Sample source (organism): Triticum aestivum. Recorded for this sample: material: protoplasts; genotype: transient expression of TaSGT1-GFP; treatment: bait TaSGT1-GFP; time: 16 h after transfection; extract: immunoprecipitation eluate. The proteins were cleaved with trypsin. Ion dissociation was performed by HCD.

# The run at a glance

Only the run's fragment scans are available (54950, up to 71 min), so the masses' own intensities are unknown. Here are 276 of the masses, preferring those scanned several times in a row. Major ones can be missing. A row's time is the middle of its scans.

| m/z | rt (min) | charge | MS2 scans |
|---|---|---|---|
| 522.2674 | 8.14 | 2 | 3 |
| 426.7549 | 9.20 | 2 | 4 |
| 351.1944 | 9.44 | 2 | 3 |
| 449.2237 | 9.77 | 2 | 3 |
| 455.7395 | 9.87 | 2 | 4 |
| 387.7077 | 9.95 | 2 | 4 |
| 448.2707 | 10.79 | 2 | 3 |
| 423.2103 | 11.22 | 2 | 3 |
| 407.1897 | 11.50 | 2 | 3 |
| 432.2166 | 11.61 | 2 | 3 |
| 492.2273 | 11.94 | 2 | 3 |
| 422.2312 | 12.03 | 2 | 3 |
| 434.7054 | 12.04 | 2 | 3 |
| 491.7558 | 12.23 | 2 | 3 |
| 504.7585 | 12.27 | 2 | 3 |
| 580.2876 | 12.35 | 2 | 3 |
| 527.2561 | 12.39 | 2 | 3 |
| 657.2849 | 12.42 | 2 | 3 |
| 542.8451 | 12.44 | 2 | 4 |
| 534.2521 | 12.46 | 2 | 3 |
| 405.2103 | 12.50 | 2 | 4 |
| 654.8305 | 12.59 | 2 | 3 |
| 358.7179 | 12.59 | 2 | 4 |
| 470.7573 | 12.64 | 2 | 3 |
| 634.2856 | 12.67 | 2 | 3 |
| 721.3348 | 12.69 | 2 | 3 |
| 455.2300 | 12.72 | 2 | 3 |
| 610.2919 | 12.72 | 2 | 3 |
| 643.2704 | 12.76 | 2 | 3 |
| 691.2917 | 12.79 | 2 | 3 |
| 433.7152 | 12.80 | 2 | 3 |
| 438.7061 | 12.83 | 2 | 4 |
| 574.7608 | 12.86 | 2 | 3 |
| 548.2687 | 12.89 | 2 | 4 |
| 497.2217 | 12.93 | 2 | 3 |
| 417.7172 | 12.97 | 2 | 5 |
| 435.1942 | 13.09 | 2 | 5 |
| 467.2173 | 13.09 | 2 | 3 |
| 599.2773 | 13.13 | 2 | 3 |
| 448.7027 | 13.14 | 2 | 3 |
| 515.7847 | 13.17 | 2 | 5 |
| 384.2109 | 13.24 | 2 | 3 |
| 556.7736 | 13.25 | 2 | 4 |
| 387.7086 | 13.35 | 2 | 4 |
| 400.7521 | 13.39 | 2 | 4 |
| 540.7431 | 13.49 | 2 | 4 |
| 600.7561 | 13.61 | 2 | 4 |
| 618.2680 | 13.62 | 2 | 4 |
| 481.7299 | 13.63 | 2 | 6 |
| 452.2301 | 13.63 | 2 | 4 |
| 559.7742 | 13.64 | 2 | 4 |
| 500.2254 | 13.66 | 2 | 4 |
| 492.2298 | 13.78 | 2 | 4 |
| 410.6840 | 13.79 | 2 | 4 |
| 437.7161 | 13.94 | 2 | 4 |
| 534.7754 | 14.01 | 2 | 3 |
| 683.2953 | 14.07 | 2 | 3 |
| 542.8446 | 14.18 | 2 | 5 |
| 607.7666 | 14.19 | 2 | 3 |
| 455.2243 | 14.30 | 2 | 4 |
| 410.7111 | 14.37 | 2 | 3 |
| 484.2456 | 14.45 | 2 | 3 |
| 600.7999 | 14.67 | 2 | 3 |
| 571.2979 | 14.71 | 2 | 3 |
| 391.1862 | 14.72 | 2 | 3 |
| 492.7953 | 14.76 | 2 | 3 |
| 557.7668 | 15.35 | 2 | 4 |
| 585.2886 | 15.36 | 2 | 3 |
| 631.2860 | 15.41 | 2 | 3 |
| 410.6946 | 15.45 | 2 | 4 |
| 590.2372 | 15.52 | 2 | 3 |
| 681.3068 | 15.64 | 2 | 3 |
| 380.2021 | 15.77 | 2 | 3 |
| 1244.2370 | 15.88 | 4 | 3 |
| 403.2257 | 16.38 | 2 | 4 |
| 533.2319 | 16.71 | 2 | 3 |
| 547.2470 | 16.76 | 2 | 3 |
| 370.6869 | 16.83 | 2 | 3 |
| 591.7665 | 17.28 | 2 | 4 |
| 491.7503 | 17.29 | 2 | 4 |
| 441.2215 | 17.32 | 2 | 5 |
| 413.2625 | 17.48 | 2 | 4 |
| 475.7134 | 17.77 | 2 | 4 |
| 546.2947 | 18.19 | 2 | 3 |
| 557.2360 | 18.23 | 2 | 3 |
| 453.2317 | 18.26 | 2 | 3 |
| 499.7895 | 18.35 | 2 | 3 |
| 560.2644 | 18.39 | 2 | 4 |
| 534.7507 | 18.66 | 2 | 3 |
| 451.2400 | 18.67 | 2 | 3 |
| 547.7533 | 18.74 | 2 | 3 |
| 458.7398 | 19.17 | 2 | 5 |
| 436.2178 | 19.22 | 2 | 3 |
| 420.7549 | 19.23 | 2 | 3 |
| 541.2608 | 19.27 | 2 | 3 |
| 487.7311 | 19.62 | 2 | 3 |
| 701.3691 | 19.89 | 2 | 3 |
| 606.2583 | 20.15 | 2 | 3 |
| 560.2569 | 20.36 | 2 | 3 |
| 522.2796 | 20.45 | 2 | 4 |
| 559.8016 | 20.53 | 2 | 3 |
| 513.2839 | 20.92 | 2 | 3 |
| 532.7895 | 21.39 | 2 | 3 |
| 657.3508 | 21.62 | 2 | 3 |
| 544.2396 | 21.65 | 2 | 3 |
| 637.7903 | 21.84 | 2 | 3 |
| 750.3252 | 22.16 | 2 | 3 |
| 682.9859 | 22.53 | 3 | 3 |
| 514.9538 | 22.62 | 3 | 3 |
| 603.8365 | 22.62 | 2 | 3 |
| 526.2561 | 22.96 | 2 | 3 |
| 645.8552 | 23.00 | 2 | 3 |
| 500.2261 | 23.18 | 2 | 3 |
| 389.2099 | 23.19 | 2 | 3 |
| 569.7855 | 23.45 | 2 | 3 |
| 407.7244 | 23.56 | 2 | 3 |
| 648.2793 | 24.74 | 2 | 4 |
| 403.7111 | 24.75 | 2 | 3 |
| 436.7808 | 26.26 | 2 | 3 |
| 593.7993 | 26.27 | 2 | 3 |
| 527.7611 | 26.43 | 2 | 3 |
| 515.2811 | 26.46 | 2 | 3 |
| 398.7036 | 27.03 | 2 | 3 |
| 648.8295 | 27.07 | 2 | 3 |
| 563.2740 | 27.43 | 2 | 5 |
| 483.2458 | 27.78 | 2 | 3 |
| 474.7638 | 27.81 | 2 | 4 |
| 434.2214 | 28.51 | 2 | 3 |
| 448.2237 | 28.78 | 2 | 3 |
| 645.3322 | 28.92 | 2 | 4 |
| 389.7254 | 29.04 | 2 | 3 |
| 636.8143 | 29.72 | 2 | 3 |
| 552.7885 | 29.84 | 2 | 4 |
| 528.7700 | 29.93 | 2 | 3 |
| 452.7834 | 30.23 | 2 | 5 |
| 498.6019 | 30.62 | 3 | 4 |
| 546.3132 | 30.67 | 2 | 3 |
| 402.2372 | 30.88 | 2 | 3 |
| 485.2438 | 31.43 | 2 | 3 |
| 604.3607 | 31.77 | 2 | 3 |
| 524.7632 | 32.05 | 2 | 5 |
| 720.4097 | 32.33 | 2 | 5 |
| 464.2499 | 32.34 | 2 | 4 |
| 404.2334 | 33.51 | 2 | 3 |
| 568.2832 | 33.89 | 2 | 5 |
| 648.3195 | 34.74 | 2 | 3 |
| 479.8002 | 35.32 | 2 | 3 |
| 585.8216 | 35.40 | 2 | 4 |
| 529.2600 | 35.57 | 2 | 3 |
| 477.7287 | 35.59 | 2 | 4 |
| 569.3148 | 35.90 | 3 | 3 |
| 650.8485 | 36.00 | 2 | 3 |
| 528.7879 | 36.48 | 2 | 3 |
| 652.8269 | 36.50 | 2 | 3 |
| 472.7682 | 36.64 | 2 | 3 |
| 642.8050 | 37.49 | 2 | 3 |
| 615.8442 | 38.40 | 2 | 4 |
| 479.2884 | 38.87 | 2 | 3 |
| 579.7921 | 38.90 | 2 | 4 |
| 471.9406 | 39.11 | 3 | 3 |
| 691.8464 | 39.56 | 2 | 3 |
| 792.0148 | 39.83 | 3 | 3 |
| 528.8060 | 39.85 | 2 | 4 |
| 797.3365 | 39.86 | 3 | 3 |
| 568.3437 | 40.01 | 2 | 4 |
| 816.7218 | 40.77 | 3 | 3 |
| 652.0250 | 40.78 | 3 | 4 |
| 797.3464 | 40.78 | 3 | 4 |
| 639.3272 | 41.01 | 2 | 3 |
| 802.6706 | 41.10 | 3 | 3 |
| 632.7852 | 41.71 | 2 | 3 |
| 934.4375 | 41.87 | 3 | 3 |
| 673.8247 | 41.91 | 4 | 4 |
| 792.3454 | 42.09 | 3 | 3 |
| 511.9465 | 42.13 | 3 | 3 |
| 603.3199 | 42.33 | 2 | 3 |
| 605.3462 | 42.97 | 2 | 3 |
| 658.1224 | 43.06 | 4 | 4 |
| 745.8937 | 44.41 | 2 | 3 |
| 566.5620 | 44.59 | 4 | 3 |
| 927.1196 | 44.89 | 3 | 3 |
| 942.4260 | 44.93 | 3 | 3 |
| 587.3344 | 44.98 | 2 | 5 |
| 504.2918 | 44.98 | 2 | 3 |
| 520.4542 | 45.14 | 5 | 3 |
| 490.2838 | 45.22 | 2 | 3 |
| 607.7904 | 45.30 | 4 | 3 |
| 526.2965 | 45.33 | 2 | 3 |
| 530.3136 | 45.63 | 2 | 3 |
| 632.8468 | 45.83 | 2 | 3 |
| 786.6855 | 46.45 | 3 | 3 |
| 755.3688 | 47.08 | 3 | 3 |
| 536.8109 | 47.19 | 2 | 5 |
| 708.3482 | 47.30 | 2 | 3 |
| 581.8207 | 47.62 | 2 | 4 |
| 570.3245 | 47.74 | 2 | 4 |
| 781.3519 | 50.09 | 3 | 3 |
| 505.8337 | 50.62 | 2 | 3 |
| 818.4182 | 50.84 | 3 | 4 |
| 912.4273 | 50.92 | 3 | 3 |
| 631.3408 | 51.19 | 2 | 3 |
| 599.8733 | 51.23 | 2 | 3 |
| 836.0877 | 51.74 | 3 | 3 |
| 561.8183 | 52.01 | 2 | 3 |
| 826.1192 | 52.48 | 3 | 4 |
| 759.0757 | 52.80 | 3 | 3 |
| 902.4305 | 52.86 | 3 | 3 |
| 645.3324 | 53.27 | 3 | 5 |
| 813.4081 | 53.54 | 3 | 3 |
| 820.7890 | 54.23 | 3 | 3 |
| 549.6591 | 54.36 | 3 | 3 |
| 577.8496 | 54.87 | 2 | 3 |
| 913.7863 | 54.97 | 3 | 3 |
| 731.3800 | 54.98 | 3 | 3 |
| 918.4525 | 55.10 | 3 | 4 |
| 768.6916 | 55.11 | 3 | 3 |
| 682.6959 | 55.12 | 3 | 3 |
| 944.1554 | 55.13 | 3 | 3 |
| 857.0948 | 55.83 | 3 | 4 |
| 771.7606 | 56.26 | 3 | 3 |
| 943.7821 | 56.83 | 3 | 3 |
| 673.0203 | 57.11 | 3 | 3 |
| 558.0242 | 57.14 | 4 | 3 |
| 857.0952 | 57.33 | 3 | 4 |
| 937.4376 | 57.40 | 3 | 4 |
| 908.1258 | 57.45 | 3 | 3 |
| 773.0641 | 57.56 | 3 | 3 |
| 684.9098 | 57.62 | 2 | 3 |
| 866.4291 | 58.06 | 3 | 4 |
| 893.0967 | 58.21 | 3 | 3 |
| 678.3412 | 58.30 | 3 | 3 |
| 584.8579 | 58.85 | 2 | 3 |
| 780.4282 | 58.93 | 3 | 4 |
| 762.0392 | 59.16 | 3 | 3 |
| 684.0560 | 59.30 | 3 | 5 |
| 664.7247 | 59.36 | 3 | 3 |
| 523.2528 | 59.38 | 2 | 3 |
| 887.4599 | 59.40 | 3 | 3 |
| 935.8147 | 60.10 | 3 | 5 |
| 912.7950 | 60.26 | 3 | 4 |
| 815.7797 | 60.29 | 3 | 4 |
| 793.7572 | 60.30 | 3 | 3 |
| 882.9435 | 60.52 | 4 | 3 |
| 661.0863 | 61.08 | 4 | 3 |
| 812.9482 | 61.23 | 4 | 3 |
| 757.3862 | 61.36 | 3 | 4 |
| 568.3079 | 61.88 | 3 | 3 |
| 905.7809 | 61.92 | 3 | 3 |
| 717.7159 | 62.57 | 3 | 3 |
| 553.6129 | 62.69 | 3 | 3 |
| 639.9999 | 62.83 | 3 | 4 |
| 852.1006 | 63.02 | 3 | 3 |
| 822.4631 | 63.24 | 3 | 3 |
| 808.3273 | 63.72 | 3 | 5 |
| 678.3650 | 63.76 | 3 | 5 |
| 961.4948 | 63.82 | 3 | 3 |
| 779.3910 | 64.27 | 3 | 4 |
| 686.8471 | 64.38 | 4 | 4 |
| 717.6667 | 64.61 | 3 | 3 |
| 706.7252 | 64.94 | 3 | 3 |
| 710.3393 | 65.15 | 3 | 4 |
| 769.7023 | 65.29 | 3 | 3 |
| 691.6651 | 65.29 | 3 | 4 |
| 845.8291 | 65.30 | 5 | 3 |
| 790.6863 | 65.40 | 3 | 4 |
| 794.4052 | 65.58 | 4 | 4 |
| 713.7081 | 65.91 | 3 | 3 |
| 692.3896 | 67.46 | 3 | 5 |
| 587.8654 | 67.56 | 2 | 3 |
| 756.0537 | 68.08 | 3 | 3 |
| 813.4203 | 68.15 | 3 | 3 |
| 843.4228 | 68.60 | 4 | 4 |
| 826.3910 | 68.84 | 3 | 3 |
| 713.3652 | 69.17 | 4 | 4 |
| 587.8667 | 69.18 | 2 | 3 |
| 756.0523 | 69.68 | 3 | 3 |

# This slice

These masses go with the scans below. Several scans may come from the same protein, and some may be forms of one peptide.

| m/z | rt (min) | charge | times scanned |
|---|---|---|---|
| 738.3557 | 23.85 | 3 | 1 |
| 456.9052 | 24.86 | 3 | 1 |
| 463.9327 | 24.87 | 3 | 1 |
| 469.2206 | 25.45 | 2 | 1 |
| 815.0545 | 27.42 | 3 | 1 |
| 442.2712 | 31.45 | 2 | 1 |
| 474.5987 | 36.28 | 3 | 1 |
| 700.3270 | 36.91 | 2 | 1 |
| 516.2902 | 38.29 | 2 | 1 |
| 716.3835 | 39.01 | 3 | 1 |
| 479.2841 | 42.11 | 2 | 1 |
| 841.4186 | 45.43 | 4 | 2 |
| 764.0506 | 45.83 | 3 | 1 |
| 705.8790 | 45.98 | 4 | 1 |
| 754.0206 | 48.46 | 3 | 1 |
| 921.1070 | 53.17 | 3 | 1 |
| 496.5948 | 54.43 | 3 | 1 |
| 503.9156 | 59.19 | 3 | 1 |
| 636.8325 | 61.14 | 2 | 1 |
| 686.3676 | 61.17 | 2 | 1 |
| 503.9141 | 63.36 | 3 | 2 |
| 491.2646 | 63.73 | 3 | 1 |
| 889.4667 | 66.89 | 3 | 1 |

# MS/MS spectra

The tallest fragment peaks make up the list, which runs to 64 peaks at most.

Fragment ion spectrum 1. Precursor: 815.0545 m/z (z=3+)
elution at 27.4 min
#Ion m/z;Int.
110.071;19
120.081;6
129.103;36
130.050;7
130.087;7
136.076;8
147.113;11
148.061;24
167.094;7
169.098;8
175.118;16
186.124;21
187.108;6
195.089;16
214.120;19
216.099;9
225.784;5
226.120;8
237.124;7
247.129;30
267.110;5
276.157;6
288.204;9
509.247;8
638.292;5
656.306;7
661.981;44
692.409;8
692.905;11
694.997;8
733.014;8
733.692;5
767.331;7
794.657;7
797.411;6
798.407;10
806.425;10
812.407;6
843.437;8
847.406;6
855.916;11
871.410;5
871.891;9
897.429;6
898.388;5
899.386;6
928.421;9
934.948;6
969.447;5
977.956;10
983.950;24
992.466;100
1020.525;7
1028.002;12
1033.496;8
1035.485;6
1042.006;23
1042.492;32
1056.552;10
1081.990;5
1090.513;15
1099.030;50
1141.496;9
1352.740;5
Peak assignments: -
Interpretation: unassigned

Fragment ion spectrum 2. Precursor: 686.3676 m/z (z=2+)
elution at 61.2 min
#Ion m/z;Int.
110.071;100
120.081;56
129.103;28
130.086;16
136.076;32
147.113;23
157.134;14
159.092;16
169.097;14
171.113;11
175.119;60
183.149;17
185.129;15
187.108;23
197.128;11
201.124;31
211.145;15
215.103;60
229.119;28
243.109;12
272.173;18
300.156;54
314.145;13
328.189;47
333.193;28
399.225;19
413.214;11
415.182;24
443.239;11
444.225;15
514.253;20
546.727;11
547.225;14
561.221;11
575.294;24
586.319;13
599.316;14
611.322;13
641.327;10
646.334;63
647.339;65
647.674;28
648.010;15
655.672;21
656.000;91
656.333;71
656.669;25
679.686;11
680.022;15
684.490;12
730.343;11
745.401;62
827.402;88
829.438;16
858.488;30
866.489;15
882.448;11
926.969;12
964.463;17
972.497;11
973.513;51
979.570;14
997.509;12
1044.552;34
Peak assignments:
- 646.334: y5
- 745.401: y6
- 215.103: b2
- 300.156: int. DLA
- 973.513: y8
- 328.189: b3
- 1044.552: y9
- 858.488: y7
- 333.193: y2
- 129.103: y1-H2O
- 575.294: y4
- 415.182: int. DLAD
- 187.108: a2
- 147.113: y1
- 514.253: b5
- 399.225: b4
- 159.092: W immonium
- 130.086: y1-NH3
- 444.225: y3-NH3
- 314.145: int. ANQ
- 443.239: y3-H2O
- 413.214: int. VANQ
Interpretation: VDLADIVANQWK
Chance of being right: 99%

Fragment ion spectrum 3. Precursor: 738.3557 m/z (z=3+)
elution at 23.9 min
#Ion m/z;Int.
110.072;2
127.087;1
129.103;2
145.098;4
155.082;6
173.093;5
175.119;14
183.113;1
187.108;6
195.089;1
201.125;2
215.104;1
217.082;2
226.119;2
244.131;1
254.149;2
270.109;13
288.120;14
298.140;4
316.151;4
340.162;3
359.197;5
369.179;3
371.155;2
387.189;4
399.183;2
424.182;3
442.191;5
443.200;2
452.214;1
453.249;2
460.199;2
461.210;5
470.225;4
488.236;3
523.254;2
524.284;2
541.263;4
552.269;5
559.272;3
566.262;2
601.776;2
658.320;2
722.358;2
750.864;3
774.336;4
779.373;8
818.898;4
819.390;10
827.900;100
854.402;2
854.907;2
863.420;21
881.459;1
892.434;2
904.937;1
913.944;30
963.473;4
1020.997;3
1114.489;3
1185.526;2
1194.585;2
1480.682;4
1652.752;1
Peak assignments:
- 827.900: y19 2+
- 913.944: y21 2+
- 863.420: y20 2+
- 288.120: b3
- 175.119: y1
- 270.109: b3-H2O
- 819.390: y19-NH3 2+
- 779.373: y18 2+
- 155.082: b2-H2O
- 187.108: int. DV-CO
- 173.093: b2
- 461.210: y5
- 818.898: y19-H2O 2+
- 541.263: b6-H2O
- 316.151: int. TDV
- 470.225: b5-H2O
- 298.140: int. TDV-H2O
- 774.336: y8
- 145.098: a2
- 387.189: b4
- 963.473: y22 2+
- 1020.997: y23 2+
- 488.236: b5
- 750.864: y17 2+
- 1114.489: y12-NH3
- 559.272: b6
- 340.162: int. PGGGA
- 369.179: b4-H2O
- 566.262: y12 2+
- 371.155: int. PSEG
- 1185.526: y13-NH3
- 854.907: y20-NH3 2+
- 217.082: int. TD
- 226.119: int. APG
- 443.200: y5-H2O
- 658.320: y14 2+
- 722.358: y16 2+
- 453.249: int. PGGGAL
- 201.125: int. VT
- 601.776: y13 2+
- 904.937: y21-H2O 2+
- 215.104: int. DV
- 183.113: int. VT-H2O
Interpretation: ATDVTAPGGGALAGGSRPSEGGGDR
Chance of being right: 99%

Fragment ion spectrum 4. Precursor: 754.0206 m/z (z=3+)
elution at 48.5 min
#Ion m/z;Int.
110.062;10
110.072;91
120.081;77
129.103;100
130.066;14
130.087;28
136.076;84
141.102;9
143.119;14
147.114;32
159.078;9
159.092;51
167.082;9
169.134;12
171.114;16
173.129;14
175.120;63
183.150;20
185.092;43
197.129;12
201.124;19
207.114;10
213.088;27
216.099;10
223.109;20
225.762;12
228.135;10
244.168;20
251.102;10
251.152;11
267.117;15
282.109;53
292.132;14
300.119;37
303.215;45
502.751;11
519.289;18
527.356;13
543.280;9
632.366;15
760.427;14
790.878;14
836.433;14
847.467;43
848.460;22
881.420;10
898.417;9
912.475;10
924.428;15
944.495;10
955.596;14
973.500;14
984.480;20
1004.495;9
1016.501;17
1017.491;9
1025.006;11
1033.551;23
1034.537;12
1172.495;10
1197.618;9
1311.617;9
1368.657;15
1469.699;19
Peak assignments:
- 136.076: Y immonium
- 175.120: y1
- 282.109: b3-H2O
- 159.092: W immonium
- 303.215: y2
- 847.467: y7
- 185.092: a2
- 300.119: b3
- 213.088: b2
- 1033.551: y8
- 223.109: int. SY-CO
- 201.124: int. SL
- 1469.699: y12
- 519.289: y4
- 1016.501: y8-NH3
- 924.428: y15 2+
- 632.366: y5
- 1368.657: y11
- 760.427: y6
- 790.878: y13-NH3 2+
- 173.129: int. SL-CO
- 216.099: int. SQ
- 251.102: int. SY
- 159.078: int. TG
- 1311.617: y10
Interpretation: DPSLSYQTGDYWSQITDKR
Chance of being right: 99%

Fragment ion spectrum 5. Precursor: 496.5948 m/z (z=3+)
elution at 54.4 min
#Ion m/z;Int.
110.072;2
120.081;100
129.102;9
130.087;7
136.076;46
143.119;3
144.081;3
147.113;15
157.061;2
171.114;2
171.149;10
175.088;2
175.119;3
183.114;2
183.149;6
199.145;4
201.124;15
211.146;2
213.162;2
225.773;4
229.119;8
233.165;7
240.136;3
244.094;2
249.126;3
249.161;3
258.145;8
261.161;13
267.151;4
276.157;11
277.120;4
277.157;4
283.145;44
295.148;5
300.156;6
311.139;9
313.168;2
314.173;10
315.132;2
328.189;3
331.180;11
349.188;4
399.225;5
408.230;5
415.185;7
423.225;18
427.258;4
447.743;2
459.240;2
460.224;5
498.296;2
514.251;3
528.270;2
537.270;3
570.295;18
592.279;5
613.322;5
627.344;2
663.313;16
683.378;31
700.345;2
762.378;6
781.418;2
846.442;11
Peak assignments:
- 663.313: y5
- 147.113: y1
- 331.180: y2-H2O
- 314.173: b3
- 171.149: a2
- 129.102: y1-H2O
- 130.087: y1-NH3
- 762.378: y6
- 460.224: y3-NH3
- 613.322: b6
- 592.279: y4
- 427.258: b4
- 349.188: y2
- 199.145: b2
- 459.240: y3-H2O
- 498.296: b5
Interpretation: VVDLADIVADQW[+15.9949]K
Chance of being right: 90%

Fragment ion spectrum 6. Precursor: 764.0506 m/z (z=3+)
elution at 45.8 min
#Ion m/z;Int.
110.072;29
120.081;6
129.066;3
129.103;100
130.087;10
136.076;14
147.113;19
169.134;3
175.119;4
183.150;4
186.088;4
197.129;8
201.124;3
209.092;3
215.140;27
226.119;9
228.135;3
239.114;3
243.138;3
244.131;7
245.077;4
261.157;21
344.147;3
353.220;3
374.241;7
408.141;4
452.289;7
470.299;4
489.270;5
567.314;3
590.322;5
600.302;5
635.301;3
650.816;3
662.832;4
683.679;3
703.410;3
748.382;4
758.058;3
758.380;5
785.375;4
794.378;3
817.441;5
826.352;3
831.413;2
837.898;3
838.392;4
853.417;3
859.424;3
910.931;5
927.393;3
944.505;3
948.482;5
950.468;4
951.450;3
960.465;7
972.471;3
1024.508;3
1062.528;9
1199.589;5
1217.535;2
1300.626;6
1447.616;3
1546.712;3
Peak assignments:
- 129.103: y1-H2O
- 110.072: H immonium
- 215.140: a2
- 261.157: y2
- 147.113: y1
- 136.076: Y immonium
- 130.087: y1-NH3
- 1062.528: y9
- 452.289: b4-H2O
- 244.131: y2-NH3
- 374.241: y3
- 960.465: y16 2+
- 1300.626: y11
- 758.380: prec-NH3 3+
- 817.441: y7
- 910.931: y15 2+
- 948.482: y8
- 590.322: y5
- 1199.589: y10
- 489.270: y4
- 600.302: y10 2+
- 470.299: b4
- 408.141: int. DEY
- 245.077: int. DE
- 785.375: b13-H2O 2+
- 662.832: b11-H2O 2+
- 353.220: b3-H2O
- 859.424: b7-H2O
- 758.058: prec-H2O 3+
- 1024.508: y17 2+
- 567.314: b5-H2O
- 228.135: int. NL
- 344.147: int. VDE
- 703.410: y6
- 650.816: y11 2+
- 951.450: y16-H2O 2+
- 243.138: b2
- 853.417: y14 2+
- 794.378: b13 2+
- 239.114: int. TH
Interpretation: EIKVDEYITHNMNLTDINK
Chance of being right: 99%

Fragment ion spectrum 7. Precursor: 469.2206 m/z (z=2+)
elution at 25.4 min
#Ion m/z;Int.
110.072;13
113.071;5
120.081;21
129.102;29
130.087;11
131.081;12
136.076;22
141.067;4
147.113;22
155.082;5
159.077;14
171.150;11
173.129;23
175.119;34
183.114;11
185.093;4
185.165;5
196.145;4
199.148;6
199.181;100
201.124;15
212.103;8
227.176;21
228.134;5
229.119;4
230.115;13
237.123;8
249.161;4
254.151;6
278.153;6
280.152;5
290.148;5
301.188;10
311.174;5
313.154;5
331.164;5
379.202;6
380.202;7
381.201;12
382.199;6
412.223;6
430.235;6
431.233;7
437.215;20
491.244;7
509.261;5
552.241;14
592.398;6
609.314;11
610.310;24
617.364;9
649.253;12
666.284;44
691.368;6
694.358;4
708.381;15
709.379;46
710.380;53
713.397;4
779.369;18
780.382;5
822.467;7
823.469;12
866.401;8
Peak assignments:
- 666.284: y5
- 175.119: y1
- 120.081: F immonium
- 437.215: y3
- 779.369: y6
- 552.241: y4
- 159.077: b2
- 131.081: a2
- 649.253: y5-NH3
- 866.401: y7
- 254.151: b3-H2O
- 290.148: y2
- 141.067: b2-H2O
Interpretation: ASLNDFDR
Chance of being right: 99%

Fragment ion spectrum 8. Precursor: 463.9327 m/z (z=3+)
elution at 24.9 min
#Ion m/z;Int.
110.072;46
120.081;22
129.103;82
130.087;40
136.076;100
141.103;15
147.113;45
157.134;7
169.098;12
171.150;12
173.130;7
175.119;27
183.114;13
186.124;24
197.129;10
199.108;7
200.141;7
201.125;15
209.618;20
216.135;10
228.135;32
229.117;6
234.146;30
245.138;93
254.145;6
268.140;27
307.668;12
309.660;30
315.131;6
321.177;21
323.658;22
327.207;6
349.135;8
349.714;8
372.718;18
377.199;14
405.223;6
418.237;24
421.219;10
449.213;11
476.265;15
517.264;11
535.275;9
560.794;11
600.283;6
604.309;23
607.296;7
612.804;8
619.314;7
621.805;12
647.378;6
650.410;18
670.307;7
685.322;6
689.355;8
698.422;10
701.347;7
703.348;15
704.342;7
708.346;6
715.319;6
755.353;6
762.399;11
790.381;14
Peak assignments: -
Interpretation: unidentified

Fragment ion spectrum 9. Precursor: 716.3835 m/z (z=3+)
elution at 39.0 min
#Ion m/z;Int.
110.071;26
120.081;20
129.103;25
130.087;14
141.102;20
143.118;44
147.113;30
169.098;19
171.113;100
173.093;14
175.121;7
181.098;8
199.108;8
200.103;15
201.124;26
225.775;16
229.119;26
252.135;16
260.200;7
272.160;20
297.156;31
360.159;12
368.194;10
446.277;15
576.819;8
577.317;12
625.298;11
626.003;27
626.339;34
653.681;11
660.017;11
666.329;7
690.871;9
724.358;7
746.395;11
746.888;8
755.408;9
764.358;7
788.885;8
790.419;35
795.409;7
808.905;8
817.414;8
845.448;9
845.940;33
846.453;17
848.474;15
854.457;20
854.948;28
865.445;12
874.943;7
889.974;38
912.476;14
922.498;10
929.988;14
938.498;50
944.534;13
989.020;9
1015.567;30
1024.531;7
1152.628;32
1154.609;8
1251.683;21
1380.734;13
Peak assignments:
- 171.113: b2
- 938.498: y16 2+
- 143.118: a2
- 889.974: y15 2+
- 790.419: y13 2+
- 626.339: y16 3+ iso1
- 845.940: y14-NH3 2+
- 1152.628: y9
- 297.156: int. PAQ
- 1015.567: y8
- 147.113: y1
- 626.003: y16 3+
- 229.119: int. EV
- 201.124: int. EV-CO
- 110.071: H immonium
- 129.103: y1-H2O
- 1251.683: y10
- 272.160: b3
- 854.457: y14 2+
- 141.102: int. PA-CO
- 169.098: int. PA
- 200.103: int. AQ
- 446.277: y3
- 130.087: y1-NH3
- 929.988: y16-NH3 2+
- 173.093: int. AT
- 944.534: y7
- 1380.734: y11
- 746.395: y12-NH3 2+
- 625.298: int. PAQAQE
- 368.194: int. PAQA
- 690.871: y11 2+
- 989.020: y17 2+
- 845.448: y14-H2O 2+
- 576.819: y9 2+
- 181.098: int. TP-H2O
- 199.108: int. TP
- 1024.531: y18 2+
- 260.200: y2
Interpretation: VATPAQAQEVHANLRDWLK
Chance of being right: 99%

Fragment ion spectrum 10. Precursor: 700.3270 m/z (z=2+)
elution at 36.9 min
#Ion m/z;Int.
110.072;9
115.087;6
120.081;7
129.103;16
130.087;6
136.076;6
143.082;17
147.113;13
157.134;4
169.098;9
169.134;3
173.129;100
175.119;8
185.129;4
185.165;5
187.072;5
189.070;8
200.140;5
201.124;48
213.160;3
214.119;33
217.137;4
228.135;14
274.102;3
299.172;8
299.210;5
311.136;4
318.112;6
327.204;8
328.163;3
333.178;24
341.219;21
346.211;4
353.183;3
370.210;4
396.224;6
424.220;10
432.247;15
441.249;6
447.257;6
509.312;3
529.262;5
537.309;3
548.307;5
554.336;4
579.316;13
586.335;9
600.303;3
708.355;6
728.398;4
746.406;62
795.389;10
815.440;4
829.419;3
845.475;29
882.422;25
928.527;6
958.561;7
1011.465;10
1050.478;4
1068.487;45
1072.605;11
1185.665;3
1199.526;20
Peak assignments:
- 173.129: a2
- 201.124: b2
- 1068.487: y10
- 882.422: y8
- 333.178: y3
- 1199.526: y11
- 129.103: y1-H2O
- 432.247: y4
- 579.316: y5
- 147.113: y1
- 795.389: y7
- 1011.465: y9
- 189.070: int. MG
- 120.081: F immonium
- 318.112: int. MGE
- 708.355: y6
- 130.087: y1-NH3
- 187.072: int. GE
- 1050.478: y10-H2O
- 274.102: int. GES
Interpretation: SLMGESSEFVGEK
Chance of being right: 99%

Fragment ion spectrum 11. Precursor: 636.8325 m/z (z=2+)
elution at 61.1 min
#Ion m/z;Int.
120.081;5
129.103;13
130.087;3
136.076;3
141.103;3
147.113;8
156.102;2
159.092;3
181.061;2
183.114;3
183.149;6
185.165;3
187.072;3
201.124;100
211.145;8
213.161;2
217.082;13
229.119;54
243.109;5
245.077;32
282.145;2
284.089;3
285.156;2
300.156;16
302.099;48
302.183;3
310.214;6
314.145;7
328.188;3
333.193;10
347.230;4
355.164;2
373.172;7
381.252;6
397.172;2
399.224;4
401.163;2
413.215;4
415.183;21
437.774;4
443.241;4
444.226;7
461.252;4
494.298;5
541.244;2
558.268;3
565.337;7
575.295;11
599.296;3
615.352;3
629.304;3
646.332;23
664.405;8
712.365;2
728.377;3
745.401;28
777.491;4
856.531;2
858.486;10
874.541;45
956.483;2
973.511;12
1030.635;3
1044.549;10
Relative to scan 2, this peptide measures about 99.07 Da lighter. The peaks in common include scan 2's y1, y2, y4, y5, y6, y7, y8 and y9. Moved by the same mass: that scan's b3 to 229.119 (b2 here), b4 to 300.156 (b3 here), b5 to 415.183 (b4 here).
Peak assignments:
- 201.124: a2
- 229.119: b2
- 745.401: y6
- 646.332: y5
- 415.183: b4
- 300.156: b3
- 129.103: y1-H2O
- 973.511: y8
- 575.295: y4
- 1044.549: y9
- 333.193: y2
- 858.486: y7
- 147.113: y1
- 314.145: int. ANQ
- 444.226: y3-NH3
- 243.109: int. NQ
- 443.241: y3-H2O
- 461.252: y3
- 413.215: int. VANQ
- 399.224: int. ADIV
- 130.087: y1-NH3
- 558.268: y4-NH3
- 629.304: y5-NH3
- 328.188: int. DIV
- 185.165: int. IV-CO
- 187.072: int. AD
- 728.377: y6-NH3
- 159.092: W immonium
- 282.145: b3-H2O
- 213.161: int. IV
- 956.483: y8-NH3
- 285.156: int. VAN
- 397.172: b4-H2O
Interpretation: DLADIVANQWK
Chance of being right: 99%

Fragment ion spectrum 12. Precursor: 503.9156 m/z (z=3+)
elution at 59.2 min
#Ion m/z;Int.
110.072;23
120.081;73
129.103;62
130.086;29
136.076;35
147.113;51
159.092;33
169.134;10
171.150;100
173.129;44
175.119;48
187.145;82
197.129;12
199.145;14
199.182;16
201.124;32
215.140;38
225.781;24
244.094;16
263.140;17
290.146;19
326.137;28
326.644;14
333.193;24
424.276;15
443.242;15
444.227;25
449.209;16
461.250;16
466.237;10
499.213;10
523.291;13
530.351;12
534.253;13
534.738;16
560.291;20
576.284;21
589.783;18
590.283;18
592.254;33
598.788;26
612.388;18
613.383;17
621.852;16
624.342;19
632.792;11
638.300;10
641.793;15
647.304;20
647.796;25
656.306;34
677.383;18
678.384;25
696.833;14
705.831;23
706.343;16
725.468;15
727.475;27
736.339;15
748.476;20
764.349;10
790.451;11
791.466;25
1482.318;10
Peak assignments:
- 171.150: a2
- 129.103: y1-H2O
- 147.113: y1
- 656.306: y11 2+
- 159.092: W immonium
- 130.086: y1-NH3
- 598.788: y10 2+
- 647.796: y11-NH3 2+
- 444.227: y3-NH3
- 333.193: y2
- 705.831: y12 2+
- 576.284: y4
- 647.304: y5
- 590.283: y10-NH3 2+
- 589.783: y10-H2O 2+
- 461.250: y3
- 443.242: y3-H2O
- 696.833: y12-H2O 2+
- 199.145: b2
- 764.349: b7
Interpretation: VVDLADIVADQWK and a potassium ion in place of a proton (+37.956 Da), position not fixed by the fragments
Chance of being right: 90%

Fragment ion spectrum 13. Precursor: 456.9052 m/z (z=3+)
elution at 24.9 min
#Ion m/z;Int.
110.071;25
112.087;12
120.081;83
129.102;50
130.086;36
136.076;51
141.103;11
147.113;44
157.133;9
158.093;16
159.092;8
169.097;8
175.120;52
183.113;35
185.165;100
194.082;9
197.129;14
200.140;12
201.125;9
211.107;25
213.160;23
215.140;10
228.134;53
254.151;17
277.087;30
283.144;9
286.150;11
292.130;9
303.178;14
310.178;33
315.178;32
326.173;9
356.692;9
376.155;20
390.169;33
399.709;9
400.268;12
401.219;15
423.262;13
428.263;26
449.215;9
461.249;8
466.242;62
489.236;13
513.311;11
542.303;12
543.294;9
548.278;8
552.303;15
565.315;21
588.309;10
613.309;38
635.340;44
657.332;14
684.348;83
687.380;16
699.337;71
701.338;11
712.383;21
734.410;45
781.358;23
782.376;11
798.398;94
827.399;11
Peak assignments:
- 120.081: F immonium
- 129.102: y1-H2O
- 147.113: y1
- 130.086: y1-NH3
- 315.178: b3
- 428.263: b4
- 712.383: y5
- 565.315: y4
- 158.093: b3 2+
- 657.332: b6
- 400.268: a4
- 112.087: R-NH3 immonium
- 542.303: b5
- 827.399: y6
- 356.692: y5 2+
- 548.278: y4-NH3
Interpretation: RASLNDFDRFK
Chance of being right: 99%

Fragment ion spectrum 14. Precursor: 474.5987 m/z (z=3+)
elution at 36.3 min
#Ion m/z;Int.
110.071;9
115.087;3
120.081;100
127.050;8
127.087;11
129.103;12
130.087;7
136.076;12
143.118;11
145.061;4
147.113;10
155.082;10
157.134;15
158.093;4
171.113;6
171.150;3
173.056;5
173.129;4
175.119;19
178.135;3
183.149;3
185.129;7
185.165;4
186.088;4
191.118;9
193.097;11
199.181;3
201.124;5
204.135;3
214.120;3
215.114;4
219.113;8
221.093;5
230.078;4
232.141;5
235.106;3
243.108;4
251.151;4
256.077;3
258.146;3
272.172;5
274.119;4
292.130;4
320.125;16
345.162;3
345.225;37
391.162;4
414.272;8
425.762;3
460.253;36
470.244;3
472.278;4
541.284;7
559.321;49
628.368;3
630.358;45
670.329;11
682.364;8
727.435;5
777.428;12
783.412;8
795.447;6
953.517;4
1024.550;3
Peak assignments:
- 175.119: y1
- 157.134: a2
- 670.329: y6
- 110.071: H immonium
- 783.412: y7
- 541.284: y5
- 185.129: b2
- 158.093: y1-NH3
- 953.517: y9
- 470.244: y4
- 1024.550: y10
Interpretation: ALVNAGLIEAASHR
Chance of being right: 90%
Looks chimeric with: GDFAVDIGR/2 at m/z 475.24, with b2 173.056, y2 232.141, b3 320.125, y3 345.225, b4 391.162, y4 460.253, y5 559.321, y6 630.358, y7 777.428

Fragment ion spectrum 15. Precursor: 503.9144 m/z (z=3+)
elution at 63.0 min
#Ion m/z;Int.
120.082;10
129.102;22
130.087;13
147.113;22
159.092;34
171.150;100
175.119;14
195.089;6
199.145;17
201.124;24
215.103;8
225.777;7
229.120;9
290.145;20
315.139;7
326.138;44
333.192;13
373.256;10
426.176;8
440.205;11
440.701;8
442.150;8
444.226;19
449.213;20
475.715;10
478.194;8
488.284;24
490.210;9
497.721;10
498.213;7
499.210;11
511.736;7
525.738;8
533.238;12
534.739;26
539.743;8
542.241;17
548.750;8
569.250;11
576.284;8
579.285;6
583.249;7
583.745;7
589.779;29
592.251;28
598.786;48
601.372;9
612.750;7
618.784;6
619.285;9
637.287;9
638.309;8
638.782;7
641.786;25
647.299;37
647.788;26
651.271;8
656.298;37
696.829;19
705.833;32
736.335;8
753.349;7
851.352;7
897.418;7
The same precursor as scan 12, but 4 min later. A modification may sit on another residue here, which would move the fragments between the two sites. Shared peaks include scan 12's b2, y1, y2, y4, y10 2+, y11 2+ and y12 2+.
Peak assignments:
- 171.150: a2
- 598.786: y10 2+
- 656.298: y11 2+
- 647.299: y11-H2O 2+
- 159.092: W immonium
- 705.833: y12 2+
- 589.779: y10-H2O 2+
- 647.788: y11-NH3 2+
- 201.124: int. DL-CO
- 129.102: y1-H2O
- 147.113: y1
- 444.226: y3-NH3
- 696.829: y12-H2O 2+
- 542.241: y9 2+
- 199.145: b2
- 333.192: y2
- 130.087: y1-NH3
- 533.238: y9-H2O 2+
- 497.721: y8-H2O 2+
- 229.120: int. DL
- 576.284: y4
- 651.271: b6
- 215.103: int. VD
- 498.213: y8-NH3 2+
Interpretation: VVDLADIVADQWK + a calcium ion in place of two protons (+37.947 Da) (site open)
Chance of being right: 90%

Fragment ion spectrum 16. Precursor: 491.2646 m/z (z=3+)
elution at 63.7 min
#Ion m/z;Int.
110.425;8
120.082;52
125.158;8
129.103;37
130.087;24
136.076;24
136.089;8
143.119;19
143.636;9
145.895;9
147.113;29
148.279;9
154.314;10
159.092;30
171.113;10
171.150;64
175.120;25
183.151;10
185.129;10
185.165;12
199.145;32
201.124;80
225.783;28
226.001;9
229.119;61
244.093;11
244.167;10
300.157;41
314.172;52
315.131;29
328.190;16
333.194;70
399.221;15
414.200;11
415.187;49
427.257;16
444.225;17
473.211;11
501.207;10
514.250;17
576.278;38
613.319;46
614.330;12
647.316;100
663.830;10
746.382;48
Relative to scan 5, the neutral mass is about 15.99 Da lighter. The peaks in common include scan 5's b2, b3, b4, b6 and y1. Shifted by that mass: that scan's y2 to 333.194, y4 to 576.278, y5 to 647.316, y6 to 746.382.
Peak assignments:
- 647.316: y5
- 201.124: int. DL-CO
- 333.194: y2
- 171.150: a2
- 229.119: int. DL
- 314.172: b3
- 746.382: y6
- 613.319: b6
- 300.157: int. DLA
- 576.278: y4
- 129.103: y1-H2O
- 199.145: b2
- 159.092: W immonium
- 315.131: int. ADQ
- 147.113: y1
- 130.087: y1-NH3
- 143.119: int. VA-CO
- 444.225: y3-NH3
- 328.190: int. VDL
- 427.257: b4
- 414.200: int. VADQ
- 244.093: int. DQ
- 171.113: int. VA
- 501.207: int. ADQW
- 185.129: int. LA
Interpretation: VVDLADIVADQWK
Chance of being right: 99%

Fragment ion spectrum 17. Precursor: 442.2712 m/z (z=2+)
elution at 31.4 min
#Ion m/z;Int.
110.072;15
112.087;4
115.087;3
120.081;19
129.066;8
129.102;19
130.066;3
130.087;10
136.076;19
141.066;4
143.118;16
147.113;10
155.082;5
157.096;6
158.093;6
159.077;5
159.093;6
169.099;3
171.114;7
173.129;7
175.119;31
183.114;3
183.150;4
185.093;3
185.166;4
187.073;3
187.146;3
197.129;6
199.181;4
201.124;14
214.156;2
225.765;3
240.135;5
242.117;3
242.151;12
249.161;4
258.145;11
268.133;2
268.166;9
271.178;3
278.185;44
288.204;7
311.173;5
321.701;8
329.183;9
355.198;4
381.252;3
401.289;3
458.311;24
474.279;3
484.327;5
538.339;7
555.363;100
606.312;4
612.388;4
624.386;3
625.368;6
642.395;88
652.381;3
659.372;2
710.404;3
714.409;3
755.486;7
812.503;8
Peak assignments:
- 555.363: y5
- 642.395: y6
- 278.185: y5 2+
- 175.119: y1
- 458.311: y4
- 143.118: int. GI-CO
- 201.124: int. IS
- 242.151: b3
- 258.145: int. GIS
- 268.166: int. PGL
- 329.183: b4
- 129.066: b2
- 812.503: y8
- 321.701: y6 2+
- 171.114: int. GI
- 538.339: y5-NH3
- 173.129: int. IS-CO
- 755.486: y7
- 288.204: y2
- 158.093: y1-NH3
- 157.096: int. SP-CO
- 625.368: y6-NH3
- 155.082: int. PG
- 311.173: b4-H2O
- 240.135: int. GIS-H2O
- 355.198: int. GISP
- 112.087: R-NH3 immonium
- 271.178: y2-NH3
- 183.114: int. IS-H2O
- 185.093: int. SP
- 624.386: y6-H2O
- 401.289: y3
- 381.252: int. PGLI
- 214.156: a3
Interpretation: AGISPGLIR
Chance of being right: 99%

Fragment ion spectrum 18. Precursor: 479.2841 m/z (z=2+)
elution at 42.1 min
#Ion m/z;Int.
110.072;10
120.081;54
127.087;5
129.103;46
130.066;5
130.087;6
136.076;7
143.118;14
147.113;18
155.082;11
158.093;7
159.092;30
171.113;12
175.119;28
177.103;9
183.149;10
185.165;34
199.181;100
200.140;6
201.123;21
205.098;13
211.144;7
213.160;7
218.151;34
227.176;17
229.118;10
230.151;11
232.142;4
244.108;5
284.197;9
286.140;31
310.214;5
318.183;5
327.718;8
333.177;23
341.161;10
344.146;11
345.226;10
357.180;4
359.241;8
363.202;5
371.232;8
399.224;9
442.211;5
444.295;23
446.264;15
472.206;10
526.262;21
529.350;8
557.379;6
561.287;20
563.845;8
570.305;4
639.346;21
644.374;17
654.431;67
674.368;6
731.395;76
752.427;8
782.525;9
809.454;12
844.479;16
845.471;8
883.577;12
Peak assignments:
- 199.181: a2
- 731.395: y7
- 129.103: y1-H2O
- 218.151: y2
- 286.140: int. GID
- 333.177: y3
- 201.123: y2-NH3
- 561.287: y5
- 147.113: y1
- 227.176: b2
- 844.479: y8
- 446.264: y4
- 344.146: int. DID
- 399.224: int. IGID
- 284.197: b3
- 674.368: y6
- 130.087: y1-NH3
- 200.140: y2-H2O
Interpretation: IIGIDIDAK
Chance of being right: 99%

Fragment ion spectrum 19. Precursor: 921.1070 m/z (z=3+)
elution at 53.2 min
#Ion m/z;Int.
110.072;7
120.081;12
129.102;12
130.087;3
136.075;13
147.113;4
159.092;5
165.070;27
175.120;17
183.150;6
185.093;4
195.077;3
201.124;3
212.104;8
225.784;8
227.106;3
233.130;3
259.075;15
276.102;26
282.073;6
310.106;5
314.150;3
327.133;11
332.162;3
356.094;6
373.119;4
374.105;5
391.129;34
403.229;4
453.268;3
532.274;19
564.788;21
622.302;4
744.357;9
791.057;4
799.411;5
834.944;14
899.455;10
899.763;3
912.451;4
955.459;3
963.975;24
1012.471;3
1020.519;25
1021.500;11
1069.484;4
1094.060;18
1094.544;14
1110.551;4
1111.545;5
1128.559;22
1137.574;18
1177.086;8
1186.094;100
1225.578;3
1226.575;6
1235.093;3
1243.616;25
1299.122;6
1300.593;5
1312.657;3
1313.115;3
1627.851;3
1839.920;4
Peak assignments:
- 1186.094: y20 2+
- 391.129: b3
- 276.102: b2
- 1020.519: y17 2+
- 963.975: y16 2+
- 1128.559: y9
- 564.788: y9 2+
- 532.274: y4
- 1137.574: y19 2+
- 1094.060: y18 2+
- 175.120: y1
- 259.075: b2-NH3
- 120.081: F immonium
- 327.133: b3-CH4SO
- 899.455: y15 2+
- 744.357: y6
- 1177.086: y20-H2O 2+
- 212.104: b2-CH4SO
- 1299.122: y22-NH3 2+
- 1226.575: y10-NH3
- 1111.545: y9-NH3
- 799.411: y13 2+
- 374.105: b3-NH3
- 1110.551: y9-H2O
- 373.119: b3-H2O
- 185.093: int. PS
- 622.302: y10 2+
- 403.229: y3
- 1235.093: y21-NH3 2+
- 1012.471: y8-NH3
- 1225.578: y10-H2O
- 314.150: int. PSF-H2O
- 955.459: y16-NH3 2+
- 332.162: int. PSF
Interpretation: M[+15.9949]QDPSFIEEAQLIDVREPDEVER
Chance of being right: 99%

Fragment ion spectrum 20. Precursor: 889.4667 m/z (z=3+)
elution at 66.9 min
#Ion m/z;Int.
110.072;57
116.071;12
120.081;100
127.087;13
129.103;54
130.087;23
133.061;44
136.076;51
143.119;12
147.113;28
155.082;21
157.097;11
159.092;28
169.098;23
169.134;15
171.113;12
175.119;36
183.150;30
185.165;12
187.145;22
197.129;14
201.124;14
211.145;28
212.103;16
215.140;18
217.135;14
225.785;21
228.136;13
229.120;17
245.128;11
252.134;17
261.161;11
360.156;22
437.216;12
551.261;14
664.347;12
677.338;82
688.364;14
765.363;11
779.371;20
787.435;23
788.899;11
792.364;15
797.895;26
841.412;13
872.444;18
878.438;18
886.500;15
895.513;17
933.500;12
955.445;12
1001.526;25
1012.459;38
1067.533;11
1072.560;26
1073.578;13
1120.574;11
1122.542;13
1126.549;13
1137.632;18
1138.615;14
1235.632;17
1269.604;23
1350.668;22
Peak assignments: -
Interpretation: no reliable match

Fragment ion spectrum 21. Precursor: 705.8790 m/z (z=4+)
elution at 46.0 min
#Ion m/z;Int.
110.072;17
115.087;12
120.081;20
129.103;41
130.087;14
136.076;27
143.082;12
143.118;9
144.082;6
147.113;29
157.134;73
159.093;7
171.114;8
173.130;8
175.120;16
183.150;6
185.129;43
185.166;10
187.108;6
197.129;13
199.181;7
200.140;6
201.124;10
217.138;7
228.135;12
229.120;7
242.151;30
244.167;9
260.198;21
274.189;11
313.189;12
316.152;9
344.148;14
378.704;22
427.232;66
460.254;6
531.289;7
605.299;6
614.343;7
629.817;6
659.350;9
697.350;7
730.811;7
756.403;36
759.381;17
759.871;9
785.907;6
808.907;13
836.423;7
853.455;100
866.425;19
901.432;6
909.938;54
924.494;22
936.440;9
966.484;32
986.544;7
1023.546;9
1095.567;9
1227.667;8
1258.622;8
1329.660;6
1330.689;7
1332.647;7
Peak assignments:
- 853.455: y8
- 427.232: y8 2+
- 756.403: y7
- 242.151: b3
- 136.076: Y immonium
- 924.494: y9
- 378.704: y7 2+
- 175.120: y1
- 344.148: int. VED
- 313.189: b4
- 228.135: int. VQ
- 143.082: b2
- 115.087: a2
- 274.189: y2
- 201.124: int. VE-CO
- 143.118: int. AV-CO
- 659.350: y6
- 1227.667: b12
- 171.114: int. AV
- 614.343: b12 2+
- 229.120: int. VE
- 531.289: y5
- 836.423: y8-NH3
- 605.299: b6
- 200.140: int. VQ-CO
- 460.254: y4
- 785.907: b15 2+
Interpretation: AAVAYEANKPLVVEDVQVAPPQAGEVR
Chance of being right: 99%

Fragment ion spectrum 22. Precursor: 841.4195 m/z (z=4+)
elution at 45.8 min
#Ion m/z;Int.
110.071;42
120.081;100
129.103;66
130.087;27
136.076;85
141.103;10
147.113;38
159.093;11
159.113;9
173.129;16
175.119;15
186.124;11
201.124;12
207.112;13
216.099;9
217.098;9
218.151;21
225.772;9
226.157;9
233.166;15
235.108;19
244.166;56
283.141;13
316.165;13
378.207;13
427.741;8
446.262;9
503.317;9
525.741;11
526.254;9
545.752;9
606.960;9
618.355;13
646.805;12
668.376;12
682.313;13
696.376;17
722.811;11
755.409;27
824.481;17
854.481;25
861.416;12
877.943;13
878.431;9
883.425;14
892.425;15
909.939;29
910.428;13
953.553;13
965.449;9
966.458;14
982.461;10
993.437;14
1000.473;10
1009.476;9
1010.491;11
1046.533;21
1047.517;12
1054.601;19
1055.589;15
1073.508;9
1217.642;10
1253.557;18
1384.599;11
Peak assignments:
- 120.081: F immonium
- 136.076: Y immonium
- 129.103: y1-H2O
- 110.071: H immonium
- 147.113: y1
- 130.087: y1-NH3
- 755.409: y7
- 854.481: y8
- 218.151: y2
- 235.108: b2
- 1054.601: y10
- 892.425: b16 2+
- 883.425: b16-H2O 2+
- 378.207: y7 2+
- 618.355: y6
- 207.112: a2
- 953.553: y9
- 316.165: b3-H2O
- 201.124: y2-NH3
- 1010.491: y27 3+
- 186.124: int. GK
- 1000.473: b18-H2O 2+
- 1217.642: y11
- 878.431: y23 3+
- 216.099: int. SQ
- 159.113: y3 2+
- 1073.508: b19 2+
- 226.157: int. KP
- 1009.476: b18 2+
- 217.098: b2-H2O
- 503.317: y5
- 427.741: y8 2+
Interpretation: FSVNGKPIYHFM[+15.9949]GTSTFSQYTVVHDVSVAK
Chance of being right: 99%

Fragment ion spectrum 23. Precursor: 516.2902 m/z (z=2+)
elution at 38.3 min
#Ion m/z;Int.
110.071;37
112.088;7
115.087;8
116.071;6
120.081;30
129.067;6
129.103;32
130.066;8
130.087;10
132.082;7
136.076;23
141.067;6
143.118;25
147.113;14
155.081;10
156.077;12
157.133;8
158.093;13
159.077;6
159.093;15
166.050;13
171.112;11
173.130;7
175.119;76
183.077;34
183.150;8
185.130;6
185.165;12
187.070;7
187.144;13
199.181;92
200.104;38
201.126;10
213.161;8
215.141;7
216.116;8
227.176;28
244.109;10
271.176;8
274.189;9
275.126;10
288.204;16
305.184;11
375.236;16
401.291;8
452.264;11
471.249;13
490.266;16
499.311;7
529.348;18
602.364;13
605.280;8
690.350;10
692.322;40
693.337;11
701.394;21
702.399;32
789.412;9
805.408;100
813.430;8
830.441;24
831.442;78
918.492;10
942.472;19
Peak assignments:
- 805.408: y7
- 199.181: a2
- 175.119: y1
- 692.322: y6
- 227.176: b2
- 375.236: y3
- 490.266: y4
- 288.204: y2
- 158.093: y1-NH3
- 918.492: y8
- 271.176: y2-NH3
- 112.088: R-NH3 immonium
Interpretation: LILSDDSLR
Chance of being right: 99%

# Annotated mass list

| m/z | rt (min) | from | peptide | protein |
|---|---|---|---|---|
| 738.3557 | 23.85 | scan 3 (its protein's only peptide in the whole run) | ATDVTAPGGGALAGGSRPSEGGGDR | WCSP2 (rests on one peptide) |
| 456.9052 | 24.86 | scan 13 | RASLNDFDRFK | Large ribosomal subunit protein eL14 domain-containing protein (A0A096ULG3) |
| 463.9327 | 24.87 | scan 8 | unassigned | - |
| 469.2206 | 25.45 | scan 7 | ASLNDFDR | Large ribosomal subunit protein eL14 domain-containing protein (A0A096ULG3) |
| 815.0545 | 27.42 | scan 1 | unassigned | - |
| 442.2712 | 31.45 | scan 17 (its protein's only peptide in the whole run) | AGISPGLIR | Methionine gamma-lyase (A0A9R1DCF7) (rests on one peptide) |
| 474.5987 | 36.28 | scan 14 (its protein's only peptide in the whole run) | ALVNAGLIEAASHR | 2Fe-2S ferredoxin-type domain-containing protein (A0A1D5YYZ5) (rests on one peptide) |
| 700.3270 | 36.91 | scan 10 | SLMGESSEFVGEK | Triosephosphate isomerase, cytosolic (A0A9R1JS78) |
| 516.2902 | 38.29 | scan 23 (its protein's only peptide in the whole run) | LILSDDSLR | Prokaryotic-type class I peptide chain release factors domain-containing protein (A0A9R1FAM6) (rests on one peptide) |
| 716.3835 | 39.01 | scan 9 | VATPAQAQEVHANLRDWLK | Triosephosphate isomerase, cytosolic (A0A9R1JS78) |
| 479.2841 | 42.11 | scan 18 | IIGIDIDAK | a variant or close relative of S-(hydroxymethyl)glutathione dehydrogenase (A0A3B6PS43) |
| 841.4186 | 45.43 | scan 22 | FSVNGKPIYHFM[+15.9949]GTSTFSQYTVVHDVSVAK | S-(hydroxymethyl)glutathione dehydrogenase (A0A3B6PS43) |
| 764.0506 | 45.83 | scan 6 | EIKVDEYITHNMNLTDINK | S-(hydroxymethyl)glutathione dehydrogenase (A0A3B6PS43) |
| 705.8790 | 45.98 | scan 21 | AAVAYEANKPLVVEDVQVAPPQAGEVR | S-(hydroxymethyl)glutathione dehydrogenase (A0A3B6PS43) |
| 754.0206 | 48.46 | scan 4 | DPSLSYQTGDYWSQITDKR | Nardilysin-like (A0A9R1K6E2) |
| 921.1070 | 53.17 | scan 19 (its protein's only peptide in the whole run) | M[+15.9949]QDPSFIEEAQLIDVREPDEVER | Peptidylprolyl isomerase (A0A9R1EPL1) (rests on one peptide) |
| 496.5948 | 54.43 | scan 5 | VVDLADIVADQW[+15.9949]K | Glyceraldehyde-3-phosphate dehydrogenase (A0A9R1EV54) (or a close relative) |
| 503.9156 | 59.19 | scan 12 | VVDLADIVADQWK and a potassium ion in place of a proton (+37.956 Da), position not fixed by the fragments | Glyceraldehyde-3-phosphate dehydrogenase (A0A9R1EV54) (or a close relative) |
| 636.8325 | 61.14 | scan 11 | DLADIVANQWK | Glyceraldehyde-3-phosphate dehydrogenase (A0A9R1EV54) |
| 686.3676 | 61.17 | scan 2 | VDLADIVANQWK | Glyceraldehyde-3-phosphate dehydrogenase (A0A9R1EV54) |
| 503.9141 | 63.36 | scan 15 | VVDLADIVADQWK + a calcium ion in place of two protons (+37.947 Da) (site open) | Glyceraldehyde-3-phosphate dehydrogenase (A0A9R1EV54) (or a close relative) |
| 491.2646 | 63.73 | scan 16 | VVDLADIVADQWK | Glyceraldehyde-3-phosphate dehydrogenase (A0A9R1EV54) (or a close relative) |
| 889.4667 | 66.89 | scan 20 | unassigned | - |

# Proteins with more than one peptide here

- Scans 2, 5, 11, 12, 15 and 16: 3 peptides of Glyceraldehyde-3-phosphate dehydrogenase (CFC21_024021, A0A9R1EV54). These scans cover residues 389-401 of its 401 residues. 1 of the peptides could also come from a close relative.
- Scans 6, 18, 21 and 22: 4 peptides of S-(hydroxymethyl)glutathione dehydrogenase (LOC123139708, A0A3B6PS43) or of its close relatives.
- Scans 7 and 13: 2 peptides of Large ribosomal subunit protein eL14 domain-containing protein (LOC123189892, A0A096ULG3). These scans cover residues 99-109 of its 135 residues.
- Scans 9 and 10: 2 peptides of Triosephosphate isomerase, cytosolic (CFC21_039774, A0A9R1JS78). These scans cover residues 101-113 and 176-194 of its 253 residues.